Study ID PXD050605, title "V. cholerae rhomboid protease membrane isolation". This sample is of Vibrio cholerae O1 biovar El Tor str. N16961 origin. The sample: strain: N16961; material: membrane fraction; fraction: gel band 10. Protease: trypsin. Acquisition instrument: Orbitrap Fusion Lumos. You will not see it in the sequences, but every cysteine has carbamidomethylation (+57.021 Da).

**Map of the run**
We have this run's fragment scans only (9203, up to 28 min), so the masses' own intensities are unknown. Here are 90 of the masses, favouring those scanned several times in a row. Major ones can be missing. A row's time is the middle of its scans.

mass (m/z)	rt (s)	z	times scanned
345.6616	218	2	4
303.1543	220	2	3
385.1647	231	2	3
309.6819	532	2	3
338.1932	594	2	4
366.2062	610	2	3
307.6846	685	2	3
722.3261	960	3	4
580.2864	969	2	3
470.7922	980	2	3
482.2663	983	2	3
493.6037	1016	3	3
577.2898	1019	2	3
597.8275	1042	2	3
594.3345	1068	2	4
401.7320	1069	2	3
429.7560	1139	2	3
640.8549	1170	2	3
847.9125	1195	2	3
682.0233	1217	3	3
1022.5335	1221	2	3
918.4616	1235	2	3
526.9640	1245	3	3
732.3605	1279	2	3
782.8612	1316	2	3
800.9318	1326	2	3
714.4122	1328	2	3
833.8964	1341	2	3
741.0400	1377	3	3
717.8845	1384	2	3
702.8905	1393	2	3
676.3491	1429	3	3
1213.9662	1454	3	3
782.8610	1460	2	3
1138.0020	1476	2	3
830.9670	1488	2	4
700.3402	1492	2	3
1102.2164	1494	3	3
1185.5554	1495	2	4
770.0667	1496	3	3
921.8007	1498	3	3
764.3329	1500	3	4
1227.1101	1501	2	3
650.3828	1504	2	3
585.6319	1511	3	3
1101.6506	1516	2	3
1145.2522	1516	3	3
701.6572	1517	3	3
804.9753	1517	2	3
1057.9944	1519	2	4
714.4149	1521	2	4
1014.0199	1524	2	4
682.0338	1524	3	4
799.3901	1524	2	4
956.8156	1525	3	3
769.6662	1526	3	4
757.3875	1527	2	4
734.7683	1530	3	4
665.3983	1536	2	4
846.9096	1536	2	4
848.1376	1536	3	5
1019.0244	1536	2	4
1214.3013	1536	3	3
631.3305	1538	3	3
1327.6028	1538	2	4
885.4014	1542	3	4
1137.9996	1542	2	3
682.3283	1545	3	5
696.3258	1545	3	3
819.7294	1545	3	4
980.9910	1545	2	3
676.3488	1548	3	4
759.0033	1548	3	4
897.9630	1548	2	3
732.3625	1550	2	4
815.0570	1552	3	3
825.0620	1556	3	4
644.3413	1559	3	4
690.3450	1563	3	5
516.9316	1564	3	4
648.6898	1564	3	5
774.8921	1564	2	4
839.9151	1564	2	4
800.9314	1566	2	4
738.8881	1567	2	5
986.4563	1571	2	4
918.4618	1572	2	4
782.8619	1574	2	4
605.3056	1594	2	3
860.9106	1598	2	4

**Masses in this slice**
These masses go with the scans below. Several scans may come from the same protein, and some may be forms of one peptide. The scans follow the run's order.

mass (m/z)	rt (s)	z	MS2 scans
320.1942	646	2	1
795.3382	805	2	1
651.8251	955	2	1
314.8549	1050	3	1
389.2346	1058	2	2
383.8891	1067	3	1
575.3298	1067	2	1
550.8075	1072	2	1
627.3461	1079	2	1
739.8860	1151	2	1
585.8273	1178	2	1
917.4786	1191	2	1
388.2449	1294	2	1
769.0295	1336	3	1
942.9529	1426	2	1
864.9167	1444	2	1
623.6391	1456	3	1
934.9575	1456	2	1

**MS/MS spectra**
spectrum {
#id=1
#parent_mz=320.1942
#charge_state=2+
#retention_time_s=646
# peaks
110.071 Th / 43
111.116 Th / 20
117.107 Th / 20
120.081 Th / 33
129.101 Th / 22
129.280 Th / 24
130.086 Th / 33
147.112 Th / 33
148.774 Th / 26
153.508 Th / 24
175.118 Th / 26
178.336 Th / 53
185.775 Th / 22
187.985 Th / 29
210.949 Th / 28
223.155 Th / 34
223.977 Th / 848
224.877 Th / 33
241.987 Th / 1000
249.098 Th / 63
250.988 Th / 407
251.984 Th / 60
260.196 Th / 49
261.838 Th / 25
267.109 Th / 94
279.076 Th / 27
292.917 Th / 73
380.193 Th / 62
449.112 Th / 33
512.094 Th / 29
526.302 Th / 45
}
Identified fragments: -
Interpretation: unknown

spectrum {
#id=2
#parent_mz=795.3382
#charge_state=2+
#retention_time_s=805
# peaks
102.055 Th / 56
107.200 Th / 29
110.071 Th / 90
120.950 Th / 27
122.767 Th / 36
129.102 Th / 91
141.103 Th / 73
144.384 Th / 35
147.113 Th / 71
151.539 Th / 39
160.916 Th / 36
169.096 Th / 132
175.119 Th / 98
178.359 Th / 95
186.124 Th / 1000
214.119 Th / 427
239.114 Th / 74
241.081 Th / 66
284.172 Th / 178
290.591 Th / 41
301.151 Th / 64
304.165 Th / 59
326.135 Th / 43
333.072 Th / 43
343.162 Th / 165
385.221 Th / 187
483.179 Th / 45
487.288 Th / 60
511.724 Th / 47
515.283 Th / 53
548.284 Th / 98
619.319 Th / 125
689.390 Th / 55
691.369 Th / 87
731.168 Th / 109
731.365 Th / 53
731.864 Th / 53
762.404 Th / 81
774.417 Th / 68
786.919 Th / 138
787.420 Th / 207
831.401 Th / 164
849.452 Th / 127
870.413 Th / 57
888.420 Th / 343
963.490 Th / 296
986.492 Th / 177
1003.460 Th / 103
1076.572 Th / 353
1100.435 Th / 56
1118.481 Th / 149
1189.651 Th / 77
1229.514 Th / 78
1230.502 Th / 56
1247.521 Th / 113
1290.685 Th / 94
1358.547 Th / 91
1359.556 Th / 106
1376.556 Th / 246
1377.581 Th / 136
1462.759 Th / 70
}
Identified fragments:
147.113 → y1 +K
284.172 → y2 +H
385.221 → y3 +T
548.284 → y4 +Y
619.319 → y5 +A
831.401 → y7 +PD
888.420 → y8 +G
1003.460 → y9 +D
1118.481 → y10 +D
1247.521 → y11 +E
1376.556 → y12 +E
214.119 → b2 +NV
343.162 → b3 +E
129.102 → y1-H2O
870.413 → y8-H2O
1229.514 → y11-H2O
1230.502 → y11-NH3
1358.547 → y12-H2O
1359.556 → y12-NH3
326.135 → b3-NH3
186.124 → a2
239.114 → internal TH
102.055 → immonium E
110.071 → immonium H
Interpretation: NVEEDDGPDAYTHK
Probability: 99%
Other contenders: -

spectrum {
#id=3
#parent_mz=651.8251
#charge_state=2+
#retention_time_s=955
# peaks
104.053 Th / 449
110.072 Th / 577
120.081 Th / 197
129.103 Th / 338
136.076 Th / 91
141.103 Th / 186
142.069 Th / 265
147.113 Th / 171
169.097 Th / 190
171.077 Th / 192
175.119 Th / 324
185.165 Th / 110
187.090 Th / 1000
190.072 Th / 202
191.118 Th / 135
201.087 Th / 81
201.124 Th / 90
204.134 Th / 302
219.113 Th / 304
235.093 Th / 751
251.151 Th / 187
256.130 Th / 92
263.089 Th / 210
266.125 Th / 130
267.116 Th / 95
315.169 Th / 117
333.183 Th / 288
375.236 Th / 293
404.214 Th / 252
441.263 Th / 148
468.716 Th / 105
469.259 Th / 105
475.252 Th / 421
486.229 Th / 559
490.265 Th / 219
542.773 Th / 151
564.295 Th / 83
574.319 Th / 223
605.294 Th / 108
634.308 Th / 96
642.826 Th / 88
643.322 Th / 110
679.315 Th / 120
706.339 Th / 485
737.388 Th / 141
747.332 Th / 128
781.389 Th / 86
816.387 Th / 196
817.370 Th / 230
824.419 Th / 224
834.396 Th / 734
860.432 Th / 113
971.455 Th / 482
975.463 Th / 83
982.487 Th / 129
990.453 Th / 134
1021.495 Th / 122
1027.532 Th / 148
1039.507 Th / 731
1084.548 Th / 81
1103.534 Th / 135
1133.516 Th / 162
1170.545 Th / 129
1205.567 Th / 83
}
Identified fragments:
175.119 → y1 +R
375.236 → y3 +LS
490.265 → y4 +D
605.294 → y5 +D
706.339 → y6 +T
834.396 → y7 +Q
971.455 → y8 +H
486.229 → y8^2+
1084.548 → y9 +L
542.773 → y9^2+
219.113 → b2 +FA
469.259 → b4 +LH
816.387 → y7-H2O
817.370 → y7-NH3
191.118 → a2
441.263 → a4
642.826 → precursor-H2O^2+
643.322 → precursor-NH3^2+
110.072 → immonium H
120.081 → immonium F
Interpretation: FALHQTDDLSR
Probability: 99%
Other contenders: -

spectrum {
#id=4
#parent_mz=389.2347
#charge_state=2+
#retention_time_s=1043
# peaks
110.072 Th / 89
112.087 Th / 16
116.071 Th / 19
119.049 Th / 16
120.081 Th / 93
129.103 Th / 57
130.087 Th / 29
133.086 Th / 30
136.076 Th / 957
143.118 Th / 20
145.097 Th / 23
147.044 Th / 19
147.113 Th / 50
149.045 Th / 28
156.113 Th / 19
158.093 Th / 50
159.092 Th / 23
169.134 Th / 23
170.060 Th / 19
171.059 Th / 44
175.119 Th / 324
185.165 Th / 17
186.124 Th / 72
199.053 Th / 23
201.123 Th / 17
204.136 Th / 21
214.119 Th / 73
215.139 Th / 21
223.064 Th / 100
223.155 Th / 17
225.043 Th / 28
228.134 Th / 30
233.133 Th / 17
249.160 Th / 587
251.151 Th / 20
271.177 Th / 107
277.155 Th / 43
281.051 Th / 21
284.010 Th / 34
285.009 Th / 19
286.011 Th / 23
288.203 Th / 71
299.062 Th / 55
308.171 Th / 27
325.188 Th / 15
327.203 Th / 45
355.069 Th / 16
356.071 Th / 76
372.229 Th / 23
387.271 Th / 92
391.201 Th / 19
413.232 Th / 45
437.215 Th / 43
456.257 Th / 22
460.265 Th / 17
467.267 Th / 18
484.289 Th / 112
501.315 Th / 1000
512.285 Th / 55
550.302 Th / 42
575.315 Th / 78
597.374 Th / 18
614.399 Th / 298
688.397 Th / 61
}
Identified fragments: -
Interpretation: unassigned

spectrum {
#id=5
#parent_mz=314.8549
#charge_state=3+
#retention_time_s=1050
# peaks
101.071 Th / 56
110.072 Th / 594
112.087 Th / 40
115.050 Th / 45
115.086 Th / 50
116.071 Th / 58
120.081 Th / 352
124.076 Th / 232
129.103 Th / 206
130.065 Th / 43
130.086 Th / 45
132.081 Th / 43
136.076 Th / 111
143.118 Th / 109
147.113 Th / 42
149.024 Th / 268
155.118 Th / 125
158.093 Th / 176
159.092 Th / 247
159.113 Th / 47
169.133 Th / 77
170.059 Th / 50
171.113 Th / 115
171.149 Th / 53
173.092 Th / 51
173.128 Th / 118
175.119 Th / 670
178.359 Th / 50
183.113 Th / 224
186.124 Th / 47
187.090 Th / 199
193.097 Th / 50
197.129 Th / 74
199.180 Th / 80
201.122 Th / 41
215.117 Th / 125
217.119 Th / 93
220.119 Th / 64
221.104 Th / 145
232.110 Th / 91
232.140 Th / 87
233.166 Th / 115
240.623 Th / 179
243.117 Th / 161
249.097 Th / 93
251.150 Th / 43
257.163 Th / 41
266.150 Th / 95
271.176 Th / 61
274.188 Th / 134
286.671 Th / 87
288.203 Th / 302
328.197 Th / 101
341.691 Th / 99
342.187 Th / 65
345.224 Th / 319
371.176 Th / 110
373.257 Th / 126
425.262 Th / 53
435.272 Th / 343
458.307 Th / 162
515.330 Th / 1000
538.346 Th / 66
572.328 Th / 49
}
Identified fragments:
175.119 → y1 +R
288.203 → y2 +L
425.262 → y3 +H
538.346 → y4 +L
158.093 → y1-NH3
271.176 → y2-NH3
110.072 → immonium H
112.087 → immonium R-NH3
136.076 → immonium Y
Interpretation: IAGYLHLR
Probability: 65%
Other contenders: -

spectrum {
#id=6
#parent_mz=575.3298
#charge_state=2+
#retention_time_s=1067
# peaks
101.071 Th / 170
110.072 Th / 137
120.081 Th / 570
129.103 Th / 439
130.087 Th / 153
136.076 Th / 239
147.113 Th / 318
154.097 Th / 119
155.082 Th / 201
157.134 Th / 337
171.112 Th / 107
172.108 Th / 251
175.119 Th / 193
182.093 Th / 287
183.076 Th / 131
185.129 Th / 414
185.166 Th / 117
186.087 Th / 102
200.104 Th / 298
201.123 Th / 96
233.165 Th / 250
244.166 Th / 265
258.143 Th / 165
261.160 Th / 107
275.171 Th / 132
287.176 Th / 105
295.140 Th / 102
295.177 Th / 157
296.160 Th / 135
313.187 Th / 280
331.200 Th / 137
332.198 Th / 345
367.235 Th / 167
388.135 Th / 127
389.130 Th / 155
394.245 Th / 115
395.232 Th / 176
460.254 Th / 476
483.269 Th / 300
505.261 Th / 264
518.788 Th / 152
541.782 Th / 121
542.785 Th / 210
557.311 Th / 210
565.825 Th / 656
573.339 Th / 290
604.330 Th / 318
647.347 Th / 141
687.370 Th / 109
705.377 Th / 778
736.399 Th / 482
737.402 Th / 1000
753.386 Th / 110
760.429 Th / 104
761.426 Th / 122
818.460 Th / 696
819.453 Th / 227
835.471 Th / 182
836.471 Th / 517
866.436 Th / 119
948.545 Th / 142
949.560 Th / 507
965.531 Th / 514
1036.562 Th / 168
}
Identified fragments:
147.113 → y1 +K
705.377 → y6
818.460 → y7 +L
965.531 → y8 +F
483.269 → y8^2+
1036.562 → y9 +A
518.788 → y9^2+
185.129 → b2 +LA
332.198 → b3 +F
129.103 → y1-H2O
130.087 → y1-NH3
687.370 → y6-H2O
157.134 → a2
120.081 → immonium F
Interpretation: LAFLESDKVK
Probability: 99%
Other contenders: -
Likely also present: QALVYLGQQK (2+, m/z 574.33): b2 200.104, y2 275.171, b3 313.187, y4 460.254, y5 573.339, y6 736.399, y7 835.471

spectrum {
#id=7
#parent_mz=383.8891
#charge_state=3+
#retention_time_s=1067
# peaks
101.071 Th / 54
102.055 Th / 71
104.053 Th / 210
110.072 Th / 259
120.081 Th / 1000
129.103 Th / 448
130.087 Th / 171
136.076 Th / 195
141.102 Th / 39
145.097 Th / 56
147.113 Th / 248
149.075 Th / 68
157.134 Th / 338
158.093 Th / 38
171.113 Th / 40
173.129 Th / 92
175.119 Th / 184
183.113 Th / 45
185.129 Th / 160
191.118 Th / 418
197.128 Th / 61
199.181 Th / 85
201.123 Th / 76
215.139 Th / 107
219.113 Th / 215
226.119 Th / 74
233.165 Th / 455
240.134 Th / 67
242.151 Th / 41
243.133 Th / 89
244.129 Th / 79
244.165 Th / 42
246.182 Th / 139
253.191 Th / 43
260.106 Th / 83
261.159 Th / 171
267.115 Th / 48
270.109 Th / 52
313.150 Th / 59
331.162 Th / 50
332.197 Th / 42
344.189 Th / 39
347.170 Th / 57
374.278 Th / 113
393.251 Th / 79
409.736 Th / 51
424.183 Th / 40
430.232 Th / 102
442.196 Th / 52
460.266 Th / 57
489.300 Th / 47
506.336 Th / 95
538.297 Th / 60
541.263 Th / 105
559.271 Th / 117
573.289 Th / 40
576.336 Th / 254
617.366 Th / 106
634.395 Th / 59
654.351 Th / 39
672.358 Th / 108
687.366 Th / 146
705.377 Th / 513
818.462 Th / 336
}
Same neutral mass as scan 6, at another charge and at about the same time. The peaks in common include that scan's b2, b3, y1, y6 and y7.
Identified fragments:
147.113 → y1 +K
246.182 → y2 +V
374.278 → y3 +K
489.300 → y4 +D
576.336 → y5 +S
705.377 → y6 +E
818.462 → y7 +L
409.736 → y7^2+
185.129 → b2 +LA
332.197 → b3 +F
129.103 → y1-H2O
130.087 → y1-NH3
687.366 → y6-H2O
344.189 → y6-H2O^2+
157.134 → a2
191.118 → internal AF-CO
215.139 → internal LE-CO
219.113 → internal AF
233.165 → internal FL-CO
243.133 → internal LE
244.129 → internal DK
261.159 → internal FL
313.150 → internal SDK-H2O
331.162 → internal SDK
430.232 → internal SDKV
102.055 → immonium E
120.081 → immonium F
Interpretation: LAFLESDKVK
Probability: 99%
Other contenders: -

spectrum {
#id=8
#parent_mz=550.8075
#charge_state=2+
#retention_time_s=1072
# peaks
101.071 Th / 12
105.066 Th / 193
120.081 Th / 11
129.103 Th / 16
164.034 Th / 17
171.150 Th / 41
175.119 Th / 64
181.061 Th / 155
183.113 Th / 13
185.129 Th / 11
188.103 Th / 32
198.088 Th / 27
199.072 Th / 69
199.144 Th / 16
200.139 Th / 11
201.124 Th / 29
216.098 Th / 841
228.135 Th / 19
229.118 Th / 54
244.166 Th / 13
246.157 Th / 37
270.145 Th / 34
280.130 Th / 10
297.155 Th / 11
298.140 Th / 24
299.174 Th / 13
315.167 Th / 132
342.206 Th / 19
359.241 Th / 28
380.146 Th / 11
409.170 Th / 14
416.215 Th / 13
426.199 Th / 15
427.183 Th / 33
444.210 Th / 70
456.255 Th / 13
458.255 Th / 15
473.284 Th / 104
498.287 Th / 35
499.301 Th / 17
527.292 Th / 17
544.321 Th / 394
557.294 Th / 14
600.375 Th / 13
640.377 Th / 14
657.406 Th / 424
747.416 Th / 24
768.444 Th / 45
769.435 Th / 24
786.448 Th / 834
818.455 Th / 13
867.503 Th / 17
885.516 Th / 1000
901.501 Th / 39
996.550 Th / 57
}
Identified fragments:
175.119 → y1 +R
246.157 → y2 +A
359.241 → y3 +L
473.284 → y4 +N
544.321 → y5 +A
657.406 → y6 +I
786.448 → y7 +E
885.516 → y8 +V
216.098 → b2 +SQ
315.167 → b3 +V
444.210 → b4 +E
557.294 → b5 +I
456.255 → y4-NH3
527.292 → y5-NH3
640.377 → y6-NH3
768.444 → y7-H2O
867.503 → y8-H2O
996.550 → y9-NH3
498.287 → y9-H2O^2+
198.088 → b2-H2O
199.072 → b2-NH3
297.155 → b3-H2O
298.140 → b3-NH3
426.199 → b4-H2O
427.183 → b4-NH3
188.103 → a2
416.215 → a4
185.129 → internal IA
200.139 → internal QV-CO
201.124 → internal VE-CO
228.135 → internal QV
229.118 → internal VE
299.174 → internal IAN
342.206 → internal VEI
101.071 → immonium Q
Interpretation: SQVEIANLAR
Probability: 99%
Other contenders: -

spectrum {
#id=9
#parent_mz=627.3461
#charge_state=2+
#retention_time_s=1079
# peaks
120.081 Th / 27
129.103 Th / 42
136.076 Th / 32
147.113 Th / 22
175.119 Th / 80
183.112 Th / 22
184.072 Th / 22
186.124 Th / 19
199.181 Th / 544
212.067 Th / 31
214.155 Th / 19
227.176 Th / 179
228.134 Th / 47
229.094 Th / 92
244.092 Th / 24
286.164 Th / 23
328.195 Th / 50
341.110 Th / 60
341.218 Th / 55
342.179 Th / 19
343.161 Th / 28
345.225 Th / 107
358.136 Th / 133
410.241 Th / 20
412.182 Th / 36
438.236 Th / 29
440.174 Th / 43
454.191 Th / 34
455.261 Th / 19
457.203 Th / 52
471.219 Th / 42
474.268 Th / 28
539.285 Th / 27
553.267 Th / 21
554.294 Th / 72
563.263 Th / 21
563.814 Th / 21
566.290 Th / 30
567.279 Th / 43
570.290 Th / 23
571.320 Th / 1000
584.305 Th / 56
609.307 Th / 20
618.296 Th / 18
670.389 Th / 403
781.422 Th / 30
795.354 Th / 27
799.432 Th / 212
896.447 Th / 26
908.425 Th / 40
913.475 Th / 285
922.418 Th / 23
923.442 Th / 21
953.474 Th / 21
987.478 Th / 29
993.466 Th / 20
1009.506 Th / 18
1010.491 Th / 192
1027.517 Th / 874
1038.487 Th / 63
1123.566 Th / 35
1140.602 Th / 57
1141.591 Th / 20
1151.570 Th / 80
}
Identified fragments:
175.119 → y1 +R
345.225 → y3 +GL
474.268 → y4 +E
571.320 → y5 +P
286.164 → y5^2+
670.389 → y6 +V
799.432 → y7 +E
913.475 → y8 +N
1027.517 → y9 +N
1140.602 → y10 +I
227.176 → b2 +II
341.218 → b3 +N
455.261 → b4 +N
584.305 → b5 +E
328.195 → y3-NH3
554.294 → y5-NH3
781.422 → y7-H2O
896.447 → y8-NH3
1009.506 → y9-H2O
1010.491 → y9-NH3
1123.566 → y10-NH3
438.236 → b4-NH3
566.290 → b5-H2O
567.279 → b5-NH3
199.181 → a2
228.134 → internal IN
229.094 → internal NN
244.092 → internal NE
342.179 → internal INN
343.161 → internal NEV
358.136 → internal NNE
457.203 → internal NNEV
471.219 → internal INNE
Interpretation: IINNEVPEGLR
Probability: 99%
Other contenders: -

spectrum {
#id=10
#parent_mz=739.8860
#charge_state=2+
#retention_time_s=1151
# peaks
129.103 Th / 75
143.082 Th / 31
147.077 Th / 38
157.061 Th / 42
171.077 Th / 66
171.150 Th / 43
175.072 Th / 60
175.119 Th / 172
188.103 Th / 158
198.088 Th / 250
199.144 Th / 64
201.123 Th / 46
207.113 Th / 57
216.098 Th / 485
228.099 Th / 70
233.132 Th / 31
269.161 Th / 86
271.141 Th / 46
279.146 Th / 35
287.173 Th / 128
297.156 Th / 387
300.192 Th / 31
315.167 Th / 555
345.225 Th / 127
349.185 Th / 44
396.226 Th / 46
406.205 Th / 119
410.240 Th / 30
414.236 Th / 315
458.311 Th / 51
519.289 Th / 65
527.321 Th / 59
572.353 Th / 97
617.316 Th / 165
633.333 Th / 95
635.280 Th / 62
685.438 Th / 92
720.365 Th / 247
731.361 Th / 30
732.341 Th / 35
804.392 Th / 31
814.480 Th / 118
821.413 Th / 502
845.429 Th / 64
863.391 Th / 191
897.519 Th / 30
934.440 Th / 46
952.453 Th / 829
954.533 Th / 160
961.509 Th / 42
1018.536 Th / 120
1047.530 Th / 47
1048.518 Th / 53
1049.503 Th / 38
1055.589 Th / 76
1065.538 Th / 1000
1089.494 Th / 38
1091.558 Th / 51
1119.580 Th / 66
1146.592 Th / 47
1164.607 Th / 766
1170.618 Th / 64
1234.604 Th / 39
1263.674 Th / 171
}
Identified fragments:
175.119 → y1 +R
349.185 → y3 +SS
406.205 → y4 +G
519.289 → y5 +L
633.333 → y6 +N
720.365 → y7 +S
821.413 → y8 +T
952.453 → y9 +M
1065.538 → y10 +I
1164.607 → y11 +V
1263.674 → y12 +V
216.098 → b2 +NT
315.167 → b3 +V
414.236 → b4 +V
527.321 → b5 +I
804.392 → y8-NH3
934.440 → y9-H2O
1047.530 → y10-H2O
1048.518 → y10-NH3
1146.592 → y11-H2O
198.088 → b2-H2O
297.156 → b3-H2O
396.226 → b4-H2O
188.103 → a2
287.173 → a3
171.150 → internal VV-CO
199.144 → internal VV
201.123 → internal TV
300.192 → internal TVV
Interpretation: NTVVIMTSNLGSSR
Probability: 99%
Other contenders: -
Likely also present: SSADTGM[Oxidation]ELNIGIR (2+, m/z 740.36): b2 175.072, y3 345.225, y4 458.311, y5 572.353, y6 685.438, y7 814.480, y8 961.509, y9 1018.536, y10 1119.580, y11 1234.604

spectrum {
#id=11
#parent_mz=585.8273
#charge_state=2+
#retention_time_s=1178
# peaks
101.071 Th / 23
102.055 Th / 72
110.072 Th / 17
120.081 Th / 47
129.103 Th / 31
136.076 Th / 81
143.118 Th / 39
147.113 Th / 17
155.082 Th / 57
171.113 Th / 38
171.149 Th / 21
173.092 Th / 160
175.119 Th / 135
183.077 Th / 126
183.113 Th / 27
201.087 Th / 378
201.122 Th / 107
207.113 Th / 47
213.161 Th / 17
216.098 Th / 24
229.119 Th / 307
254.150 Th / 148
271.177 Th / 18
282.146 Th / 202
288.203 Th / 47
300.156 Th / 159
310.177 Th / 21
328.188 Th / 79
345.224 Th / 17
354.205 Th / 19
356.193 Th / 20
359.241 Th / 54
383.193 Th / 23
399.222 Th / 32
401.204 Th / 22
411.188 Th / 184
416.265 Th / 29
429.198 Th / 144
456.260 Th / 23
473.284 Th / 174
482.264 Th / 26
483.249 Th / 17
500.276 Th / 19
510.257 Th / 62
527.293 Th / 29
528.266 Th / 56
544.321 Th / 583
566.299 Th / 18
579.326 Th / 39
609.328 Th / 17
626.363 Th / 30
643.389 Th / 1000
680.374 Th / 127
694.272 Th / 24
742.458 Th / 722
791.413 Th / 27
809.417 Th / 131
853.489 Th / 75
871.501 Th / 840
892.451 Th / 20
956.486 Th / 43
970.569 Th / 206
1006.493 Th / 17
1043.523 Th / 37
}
Identified fragments:
175.119 → y1 +R
288.203 → y2 +I
359.241 → y3 +A
473.284 → y4 +N
544.321 → y5 +A
643.389 → y6 +V
742.458 → y7 +V
871.501 → y8 +E
970.569 → y9 +V
201.087 → b2 +EA
300.156 → b3 +V
429.198 → b4 +E
528.266 → b5 +V
271.177 → y2-NH3
456.260 → y4-NH3
527.293 → y5-NH3
626.363 → y6-NH3
853.489 → y8-H2O
183.077 → b2-H2O
282.146 → b3-H2O
411.188 → b4-H2O
510.257 → b5-H2O
609.328 → b6-H2O
102.055 → a1
173.092 → a2
401.204 → a4
500.276 → a5
143.118 → internal AV-CO
171.113 → internal AV
201.122 → internal VE-CO
229.119 → internal VE
310.177 → internal VEV-H2O
328.188 → internal VEV
356.193 → internal VANA
399.222 → internal AVEV
Interpretation: EAVEVVANAIR
Probability: 99%
Other contenders: -

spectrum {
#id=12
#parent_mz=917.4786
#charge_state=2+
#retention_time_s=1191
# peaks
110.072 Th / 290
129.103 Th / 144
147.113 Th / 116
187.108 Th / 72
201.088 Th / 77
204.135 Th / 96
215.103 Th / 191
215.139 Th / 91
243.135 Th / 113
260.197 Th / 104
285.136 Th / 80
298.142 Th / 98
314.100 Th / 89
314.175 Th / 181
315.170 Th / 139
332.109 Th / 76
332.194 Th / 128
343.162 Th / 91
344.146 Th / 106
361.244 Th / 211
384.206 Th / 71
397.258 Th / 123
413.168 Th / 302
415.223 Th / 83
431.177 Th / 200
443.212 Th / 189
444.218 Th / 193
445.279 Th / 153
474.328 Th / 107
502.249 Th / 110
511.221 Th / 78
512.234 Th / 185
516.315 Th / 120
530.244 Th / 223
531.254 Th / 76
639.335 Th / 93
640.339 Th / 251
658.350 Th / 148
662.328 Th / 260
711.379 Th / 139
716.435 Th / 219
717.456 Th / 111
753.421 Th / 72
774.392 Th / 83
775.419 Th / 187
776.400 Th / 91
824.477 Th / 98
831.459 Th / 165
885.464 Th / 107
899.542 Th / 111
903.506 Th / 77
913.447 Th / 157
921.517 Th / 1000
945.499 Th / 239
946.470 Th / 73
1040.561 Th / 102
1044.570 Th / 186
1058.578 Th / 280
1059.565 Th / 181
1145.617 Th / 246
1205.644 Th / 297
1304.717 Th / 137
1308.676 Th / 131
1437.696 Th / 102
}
Identified fragments:
147.113 → y1 +K
260.197 → y2 +I
397.258 → y3 +H
711.379 → y6 +GQE
921.517 → y8 +PL
1058.578 → y9 +H
1205.644 → y10 +F
1304.717 → y11 +V
215.103 → b2 +VD
344.146 → b3 +E
431.177 → b4 +S
530.244 → b5 +V
913.447 → b8 +VFH
1308.676 → b12
1437.696 → b13 +E
129.103 → y1-H2O
903.506 → y8-H2O
1040.561 → y9-H2O
413.168 → b4-H2O
512.234 → b5-H2O
187.108 → a2
502.249 → a5
285.136 → internal FH
314.100 → internal DES-H2O
332.109 → internal DES
384.206 → internal VFH
415.223 → internal ESVV
662.328 → internal PLGQEH
110.072 → immonium H
Interpretation: VDESVVFHPLGQEHIK
Probability: 99%
Other contenders: -
Likely also present: AGVDANYTVNDSLALQGK (2+, m/z 918.46): y2 204.135, y3 332.194, b4 343.162, y4 445.279, y5 516.315, y7 716.435, y8 831.459, y9 945.499, y10 1044.570, y11 1145.617

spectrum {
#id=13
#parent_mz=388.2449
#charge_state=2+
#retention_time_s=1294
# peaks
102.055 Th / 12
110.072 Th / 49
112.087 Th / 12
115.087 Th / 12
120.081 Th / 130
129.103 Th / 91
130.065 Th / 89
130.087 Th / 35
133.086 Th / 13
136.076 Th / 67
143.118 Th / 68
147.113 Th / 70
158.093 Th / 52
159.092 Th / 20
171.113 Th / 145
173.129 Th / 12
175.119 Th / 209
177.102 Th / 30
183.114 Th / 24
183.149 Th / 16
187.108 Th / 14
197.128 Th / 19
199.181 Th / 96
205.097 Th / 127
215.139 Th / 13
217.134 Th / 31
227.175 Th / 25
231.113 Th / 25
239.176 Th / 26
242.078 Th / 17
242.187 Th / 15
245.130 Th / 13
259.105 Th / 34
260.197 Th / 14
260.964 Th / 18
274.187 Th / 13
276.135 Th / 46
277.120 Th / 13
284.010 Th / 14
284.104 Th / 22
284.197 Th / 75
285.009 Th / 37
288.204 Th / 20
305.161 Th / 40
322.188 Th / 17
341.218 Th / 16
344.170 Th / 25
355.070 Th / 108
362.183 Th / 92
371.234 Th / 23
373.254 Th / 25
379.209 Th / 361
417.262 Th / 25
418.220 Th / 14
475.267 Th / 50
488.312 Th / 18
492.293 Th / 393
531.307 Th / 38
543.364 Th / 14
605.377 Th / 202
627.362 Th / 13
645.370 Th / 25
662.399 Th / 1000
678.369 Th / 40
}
Identified fragments:
175.119 → y1 +R
322.188 → y2 +F
379.209 → y3 +G
492.293 → y4 +L
605.377 → y5 +L
662.399 → y6 +G
171.113 → b2 +LG
284.197 → b3 +L
158.093 → y1-NH3
305.161 → y2-NH3
362.183 → y3-NH3
475.267 → y4-NH3
645.370 → y6-NH3
143.118 → a2
177.102 → internal GF-CO
199.181 → internal LL-CO
205.097 → internal GF
227.175 → internal LL
341.218 → internal GLLG
112.087 → immonium R-NH3
120.081 → immonium F
Interpretation: LGLLGFR
Probability: 70%
Other contenders: IGLIGFR (25%)
I/L variants: identical fragment masses.

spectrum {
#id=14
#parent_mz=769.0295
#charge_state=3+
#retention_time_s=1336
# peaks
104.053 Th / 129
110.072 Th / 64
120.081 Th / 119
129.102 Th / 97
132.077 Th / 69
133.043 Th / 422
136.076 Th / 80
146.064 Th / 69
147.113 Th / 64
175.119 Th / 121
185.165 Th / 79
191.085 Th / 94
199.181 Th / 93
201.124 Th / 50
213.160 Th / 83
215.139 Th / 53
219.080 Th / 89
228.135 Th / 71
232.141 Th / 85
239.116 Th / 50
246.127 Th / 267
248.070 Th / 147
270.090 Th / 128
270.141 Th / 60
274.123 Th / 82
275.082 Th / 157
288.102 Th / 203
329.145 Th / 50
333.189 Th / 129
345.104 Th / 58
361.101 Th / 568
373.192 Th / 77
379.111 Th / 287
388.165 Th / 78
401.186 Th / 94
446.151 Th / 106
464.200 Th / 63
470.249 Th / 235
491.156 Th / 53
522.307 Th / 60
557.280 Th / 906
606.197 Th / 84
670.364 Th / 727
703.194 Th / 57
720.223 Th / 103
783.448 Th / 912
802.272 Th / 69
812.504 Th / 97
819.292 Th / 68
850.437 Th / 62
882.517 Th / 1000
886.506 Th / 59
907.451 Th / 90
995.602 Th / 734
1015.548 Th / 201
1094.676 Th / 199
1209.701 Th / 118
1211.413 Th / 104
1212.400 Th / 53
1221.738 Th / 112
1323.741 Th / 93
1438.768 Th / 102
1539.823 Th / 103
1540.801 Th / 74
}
Identified fragments:
175.119 → y1 +R
232.141 → y2 +G
333.189 → y3 +T
470.249 → y4 +H
557.280 → y5 +S
670.364 → y6 +I
783.448 → y7 +L
882.517 → y8 +V
995.602 → y9 +I
1094.676 → y10 +V
1209.701 → y11 +D
1323.741 → y12 +N
1438.768 → y13 +D
1539.823 → y14 +T
907.451 → y16^2+ +NC
219.080 → b2 +MS
379.111 → b3 +C
1211.413 → b10
270.141 → y5-H2O^2+
361.101 → b3-H2O
191.085 → a2
185.165 → internal VI-CO
201.124 → internal IS
213.160 → internal VI
228.135 → internal IN
239.116 → internal HT
246.127 → internal CI-CO
248.070 → internal SC
274.123 → internal CI
275.082 → internal NC
329.145 → internal NDV
345.104 → internal DND
388.165 → internal CIN
446.151 → internal TDND
491.156 → internal NCTD
104.053 → immonium M
110.072 → immonium H
133.043 → immonium C(cam)
Interpretation: MSCINCTDNDVIVLISHTGR
Probability: 99%
Other contenders: -

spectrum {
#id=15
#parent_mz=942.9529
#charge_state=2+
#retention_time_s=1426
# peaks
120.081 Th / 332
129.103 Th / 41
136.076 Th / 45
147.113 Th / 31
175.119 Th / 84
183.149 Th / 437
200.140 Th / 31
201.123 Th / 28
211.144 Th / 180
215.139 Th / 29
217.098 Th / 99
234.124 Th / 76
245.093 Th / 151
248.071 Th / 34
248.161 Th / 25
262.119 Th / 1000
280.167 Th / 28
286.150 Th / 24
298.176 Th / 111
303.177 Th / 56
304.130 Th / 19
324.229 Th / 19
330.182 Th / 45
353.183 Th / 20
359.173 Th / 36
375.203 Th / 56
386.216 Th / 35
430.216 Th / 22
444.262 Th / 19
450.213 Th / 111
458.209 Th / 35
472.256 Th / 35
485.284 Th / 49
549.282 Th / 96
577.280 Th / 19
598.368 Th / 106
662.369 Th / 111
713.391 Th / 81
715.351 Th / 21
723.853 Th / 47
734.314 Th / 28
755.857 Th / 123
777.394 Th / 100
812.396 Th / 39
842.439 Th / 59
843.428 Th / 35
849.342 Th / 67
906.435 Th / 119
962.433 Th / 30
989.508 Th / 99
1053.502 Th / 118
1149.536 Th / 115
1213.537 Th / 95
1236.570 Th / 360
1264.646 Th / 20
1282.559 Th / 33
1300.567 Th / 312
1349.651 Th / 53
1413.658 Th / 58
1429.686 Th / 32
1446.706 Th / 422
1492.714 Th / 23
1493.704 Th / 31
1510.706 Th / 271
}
Identified fragments:
175.119 → y1 +R
303.177 → y2 +Q
450.213 → y3 +M[Oxidation]
549.282 → y4 +V
662.369 → y5 +I
777.394 → y6 +D
906.435 → y7 +E
1053.502 → y8 +F
1213.537 → y9 +C
1300.567 → y10 +S
1413.658 → y11 +I
1510.706 → y12 +P
755.857 → y12^2+
812.396 → y13^2+ +I
262.119 → b2 +FN
375.203 → b3 +I
472.256 → b4 +P
286.150 → y2-NH3
386.216 → y3-CH4SO
485.284 → y4-CH4SO
598.368 → y5-CH4SO
713.391 → y6-CH4SO
842.439 → y7-CH4SO
989.508 → y8-CH4SO
1149.536 → y9-CH4SO
1236.570 → y10-CH4SO
1282.559 → y10-H2O
1349.651 → y11-CH4SO
1446.706 → y12-CH4SO
723.853 → y12-CH4SO^2+
245.093 → b2-NH3
234.124 → a2
444.262 → a4
183.149 → internal IP-CO
201.123 → internal IS
211.144 → internal IP
248.071 → internal SC
280.167 → internal PIS-H2O
298.176 → internal PIS
324.229 → internal IPI
458.209 → internal PISC
734.314 → internal PISCFE
120.081 → immonium F
Interpretation: FNIPISCFEDIVM[Oxidation]QR
Probability: 99%
Other contenders: -

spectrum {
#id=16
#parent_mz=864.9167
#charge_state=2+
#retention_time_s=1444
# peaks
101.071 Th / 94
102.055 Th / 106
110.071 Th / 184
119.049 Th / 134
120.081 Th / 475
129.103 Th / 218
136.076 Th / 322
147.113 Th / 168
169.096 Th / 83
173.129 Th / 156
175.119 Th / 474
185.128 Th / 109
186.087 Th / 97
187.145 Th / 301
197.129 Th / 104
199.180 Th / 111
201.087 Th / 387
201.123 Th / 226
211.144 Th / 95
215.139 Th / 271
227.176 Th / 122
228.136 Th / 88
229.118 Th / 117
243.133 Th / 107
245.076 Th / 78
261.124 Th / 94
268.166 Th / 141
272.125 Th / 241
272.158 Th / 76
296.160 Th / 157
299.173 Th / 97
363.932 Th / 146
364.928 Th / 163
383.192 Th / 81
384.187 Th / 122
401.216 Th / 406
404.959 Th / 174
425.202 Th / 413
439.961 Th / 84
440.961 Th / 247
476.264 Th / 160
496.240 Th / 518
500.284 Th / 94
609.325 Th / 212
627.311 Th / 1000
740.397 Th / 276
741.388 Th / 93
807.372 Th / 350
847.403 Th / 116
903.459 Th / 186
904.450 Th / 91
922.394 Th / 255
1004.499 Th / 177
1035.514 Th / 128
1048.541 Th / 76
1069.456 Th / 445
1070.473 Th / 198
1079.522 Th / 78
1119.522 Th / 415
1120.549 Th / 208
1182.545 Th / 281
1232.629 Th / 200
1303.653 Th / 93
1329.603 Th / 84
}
Identified fragments:
175.119 → y1 +R
476.264 → y4 +AMV
807.372 → y7 +SED
922.394 → y8 +D
1069.456 → y9 +F
1182.545 → y10 +L
1329.603 → y11 +F
215.139 → b2 +TL
197.129 → b2-H2O
268.166 → b3-H2O
383.192 → b4-NH3
904.450 → b8-H2O
187.145 → a2
299.173 → internal LAN
102.055 → immonium E
120.081 → immonium F
Interpretation: TLANFLFDSEDAMVR
Probability: 99%
Other contenders: -

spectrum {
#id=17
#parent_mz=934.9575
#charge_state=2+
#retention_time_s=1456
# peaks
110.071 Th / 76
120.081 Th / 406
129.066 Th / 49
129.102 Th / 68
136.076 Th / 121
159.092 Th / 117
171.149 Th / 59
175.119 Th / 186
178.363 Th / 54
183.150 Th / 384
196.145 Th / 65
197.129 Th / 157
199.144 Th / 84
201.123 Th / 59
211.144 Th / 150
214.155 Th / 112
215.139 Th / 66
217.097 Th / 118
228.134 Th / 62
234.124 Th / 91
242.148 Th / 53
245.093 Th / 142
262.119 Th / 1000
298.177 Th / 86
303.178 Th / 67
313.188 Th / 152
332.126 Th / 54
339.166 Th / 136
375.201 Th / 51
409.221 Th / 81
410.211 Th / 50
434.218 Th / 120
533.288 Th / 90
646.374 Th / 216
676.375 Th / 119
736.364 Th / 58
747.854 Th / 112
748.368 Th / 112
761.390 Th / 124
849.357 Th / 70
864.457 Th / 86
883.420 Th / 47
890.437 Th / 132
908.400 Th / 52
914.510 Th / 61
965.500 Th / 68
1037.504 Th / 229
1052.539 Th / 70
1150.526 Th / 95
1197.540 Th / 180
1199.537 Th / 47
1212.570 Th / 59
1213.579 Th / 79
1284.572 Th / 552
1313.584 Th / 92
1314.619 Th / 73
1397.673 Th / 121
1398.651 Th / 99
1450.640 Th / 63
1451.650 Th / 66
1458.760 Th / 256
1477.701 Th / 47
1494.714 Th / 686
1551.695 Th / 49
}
Relative to scan 15, this peptide measures about 15.99 Da lighter. Shared peaks include that scan's b2, b3, y1 and y2. Moved by the same mass: that scan's y3 to 434.218, y4 to 533.288, y5 to 646.374, y6 to 761.390, y7 to 890.437.
Identified fragments:
175.119 → y1 +R
303.178 → y2 +Q
434.218 → y3 +M
533.288 → y4 +V
646.374 → y5 +I
761.390 → y6 +D
890.437 → y7 +E
1037.504 → y8 +F
1197.540 → y9 +C
1284.572 → y10 +S
1397.673 → y11 +I
1494.714 → y12 +P
747.854 → y12^2+
262.119 → b2 +FN
375.201 → b3 +I
1477.701 → y12-NH3
245.093 → b2-NH3
234.124 → a2
183.150 → internal IP-CO
201.123 → internal IS
211.144 → internal IP
228.134 → internal NI
298.177 → internal PIS
120.081 → immonium F
Interpretation: FNIPISCFEDIVMQR
Probability: 99%
Other contenders: -

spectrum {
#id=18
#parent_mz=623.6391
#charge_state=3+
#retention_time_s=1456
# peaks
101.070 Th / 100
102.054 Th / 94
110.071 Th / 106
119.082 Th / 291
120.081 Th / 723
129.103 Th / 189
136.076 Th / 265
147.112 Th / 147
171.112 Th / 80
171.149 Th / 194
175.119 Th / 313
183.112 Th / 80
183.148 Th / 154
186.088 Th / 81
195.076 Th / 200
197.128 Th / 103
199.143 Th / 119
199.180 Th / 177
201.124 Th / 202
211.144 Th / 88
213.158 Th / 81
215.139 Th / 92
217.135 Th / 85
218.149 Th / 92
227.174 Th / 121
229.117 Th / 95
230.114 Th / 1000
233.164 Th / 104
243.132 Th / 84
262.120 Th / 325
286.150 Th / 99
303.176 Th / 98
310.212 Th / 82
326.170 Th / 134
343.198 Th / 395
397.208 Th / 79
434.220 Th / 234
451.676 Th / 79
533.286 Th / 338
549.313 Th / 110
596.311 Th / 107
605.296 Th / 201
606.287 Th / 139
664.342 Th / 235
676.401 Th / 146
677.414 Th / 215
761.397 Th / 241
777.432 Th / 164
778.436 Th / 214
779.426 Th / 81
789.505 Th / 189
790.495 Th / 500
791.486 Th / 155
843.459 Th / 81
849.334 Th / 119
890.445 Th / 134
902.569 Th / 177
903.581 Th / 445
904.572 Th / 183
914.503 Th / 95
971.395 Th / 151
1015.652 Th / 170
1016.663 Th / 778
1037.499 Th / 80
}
The same neutral mass as scan 17, at another charge and at about the same time. Recurring here: scan 17's b2, y1, y2, y3, y4, y6, y7 and y8.
Identified fragments:
175.119 → y1 +R
303.176 → y2 +Q
434.220 → y3 +M
533.286 → y4 +V
761.397 → y6 +DI
890.445 → y7 +E
1037.499 → y8 +F
262.120 → b2 +FN
286.150 → y2-NH3
101.070 → immonium Q
102.054 → immonium E
120.081 → immonium F
Interpretation: FNIPISCFEDIVMQR
Probability: 99%
Other contenders: -

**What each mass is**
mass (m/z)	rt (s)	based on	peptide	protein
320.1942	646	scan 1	unknown	-
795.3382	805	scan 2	NVEEDDGPDAYTHK	HTH-type transcriptional regulator HexR (Q9KSV8)
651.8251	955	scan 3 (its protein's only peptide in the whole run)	FALHQTDDLSR	Lipid A biosynthesis lauroyl acyltransferase (Q9KRQ9) (rests on one peptide)
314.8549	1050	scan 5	IAGYLHLR (uncertain)	frsA, if the peptide is right
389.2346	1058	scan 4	unknown	-
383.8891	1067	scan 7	LAFLESDKVK	frsA
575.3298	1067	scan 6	LAFLESDKVK	frsA
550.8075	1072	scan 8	SQVEIANLAR	HTH-type transcriptional regulator HexR (Q9KSV8)
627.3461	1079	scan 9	IINNEVPEGLR	clpB
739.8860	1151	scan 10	NTVVIMTSNLGSSR	clpB
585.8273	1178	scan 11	EAVEVVANAIR	clpB
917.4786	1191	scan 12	VDESVVFHPLGQEHIK	clpB
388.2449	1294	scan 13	LGLLGFR (I or L uncertain)	frsA
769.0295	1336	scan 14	MSCINCTDNDVIVLISHTGR	HTH-type transcriptional regulator HexR (Q9KSV8)
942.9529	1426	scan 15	FNIPISCFEDIVM[Oxidation]QR	HTH-type transcriptional regulator HexR (Q9KSV8)
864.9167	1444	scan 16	TLANFLFDSEDAMVR	clpB
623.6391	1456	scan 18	FNIPISCFEDIVMQR	HTH-type transcriptional regulator HexR (Q9KSV8)
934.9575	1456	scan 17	FNIPISCFEDIVMQR	HTH-type transcriptional regulator HexR (Q9KSV8)

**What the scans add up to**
- Scans 2, 8, 14, 15, 17 and 18: 4 peptides of HTH-type transcriptional regulator HexR (VC_1148, Q9KSV8). These scans cover residues 84-97, 153-187 and 190-199 of its 284 residues.
- Scans 6, 7 and 13: 2 peptides of Esterase FrsA (frsA, Q9KPT6). These scans cover residues 266-272 and 281-290 of its 415 residues. Scan 5 may belong here too.
- Scans 9, 10, 11, 12 and 16: 5 peptides of Chaperone protein ClpB (clpB, Q9KU18). These scans cover residues 223-233, 575-585, 617-631, 711-724 and 757-772 of its 857 residues.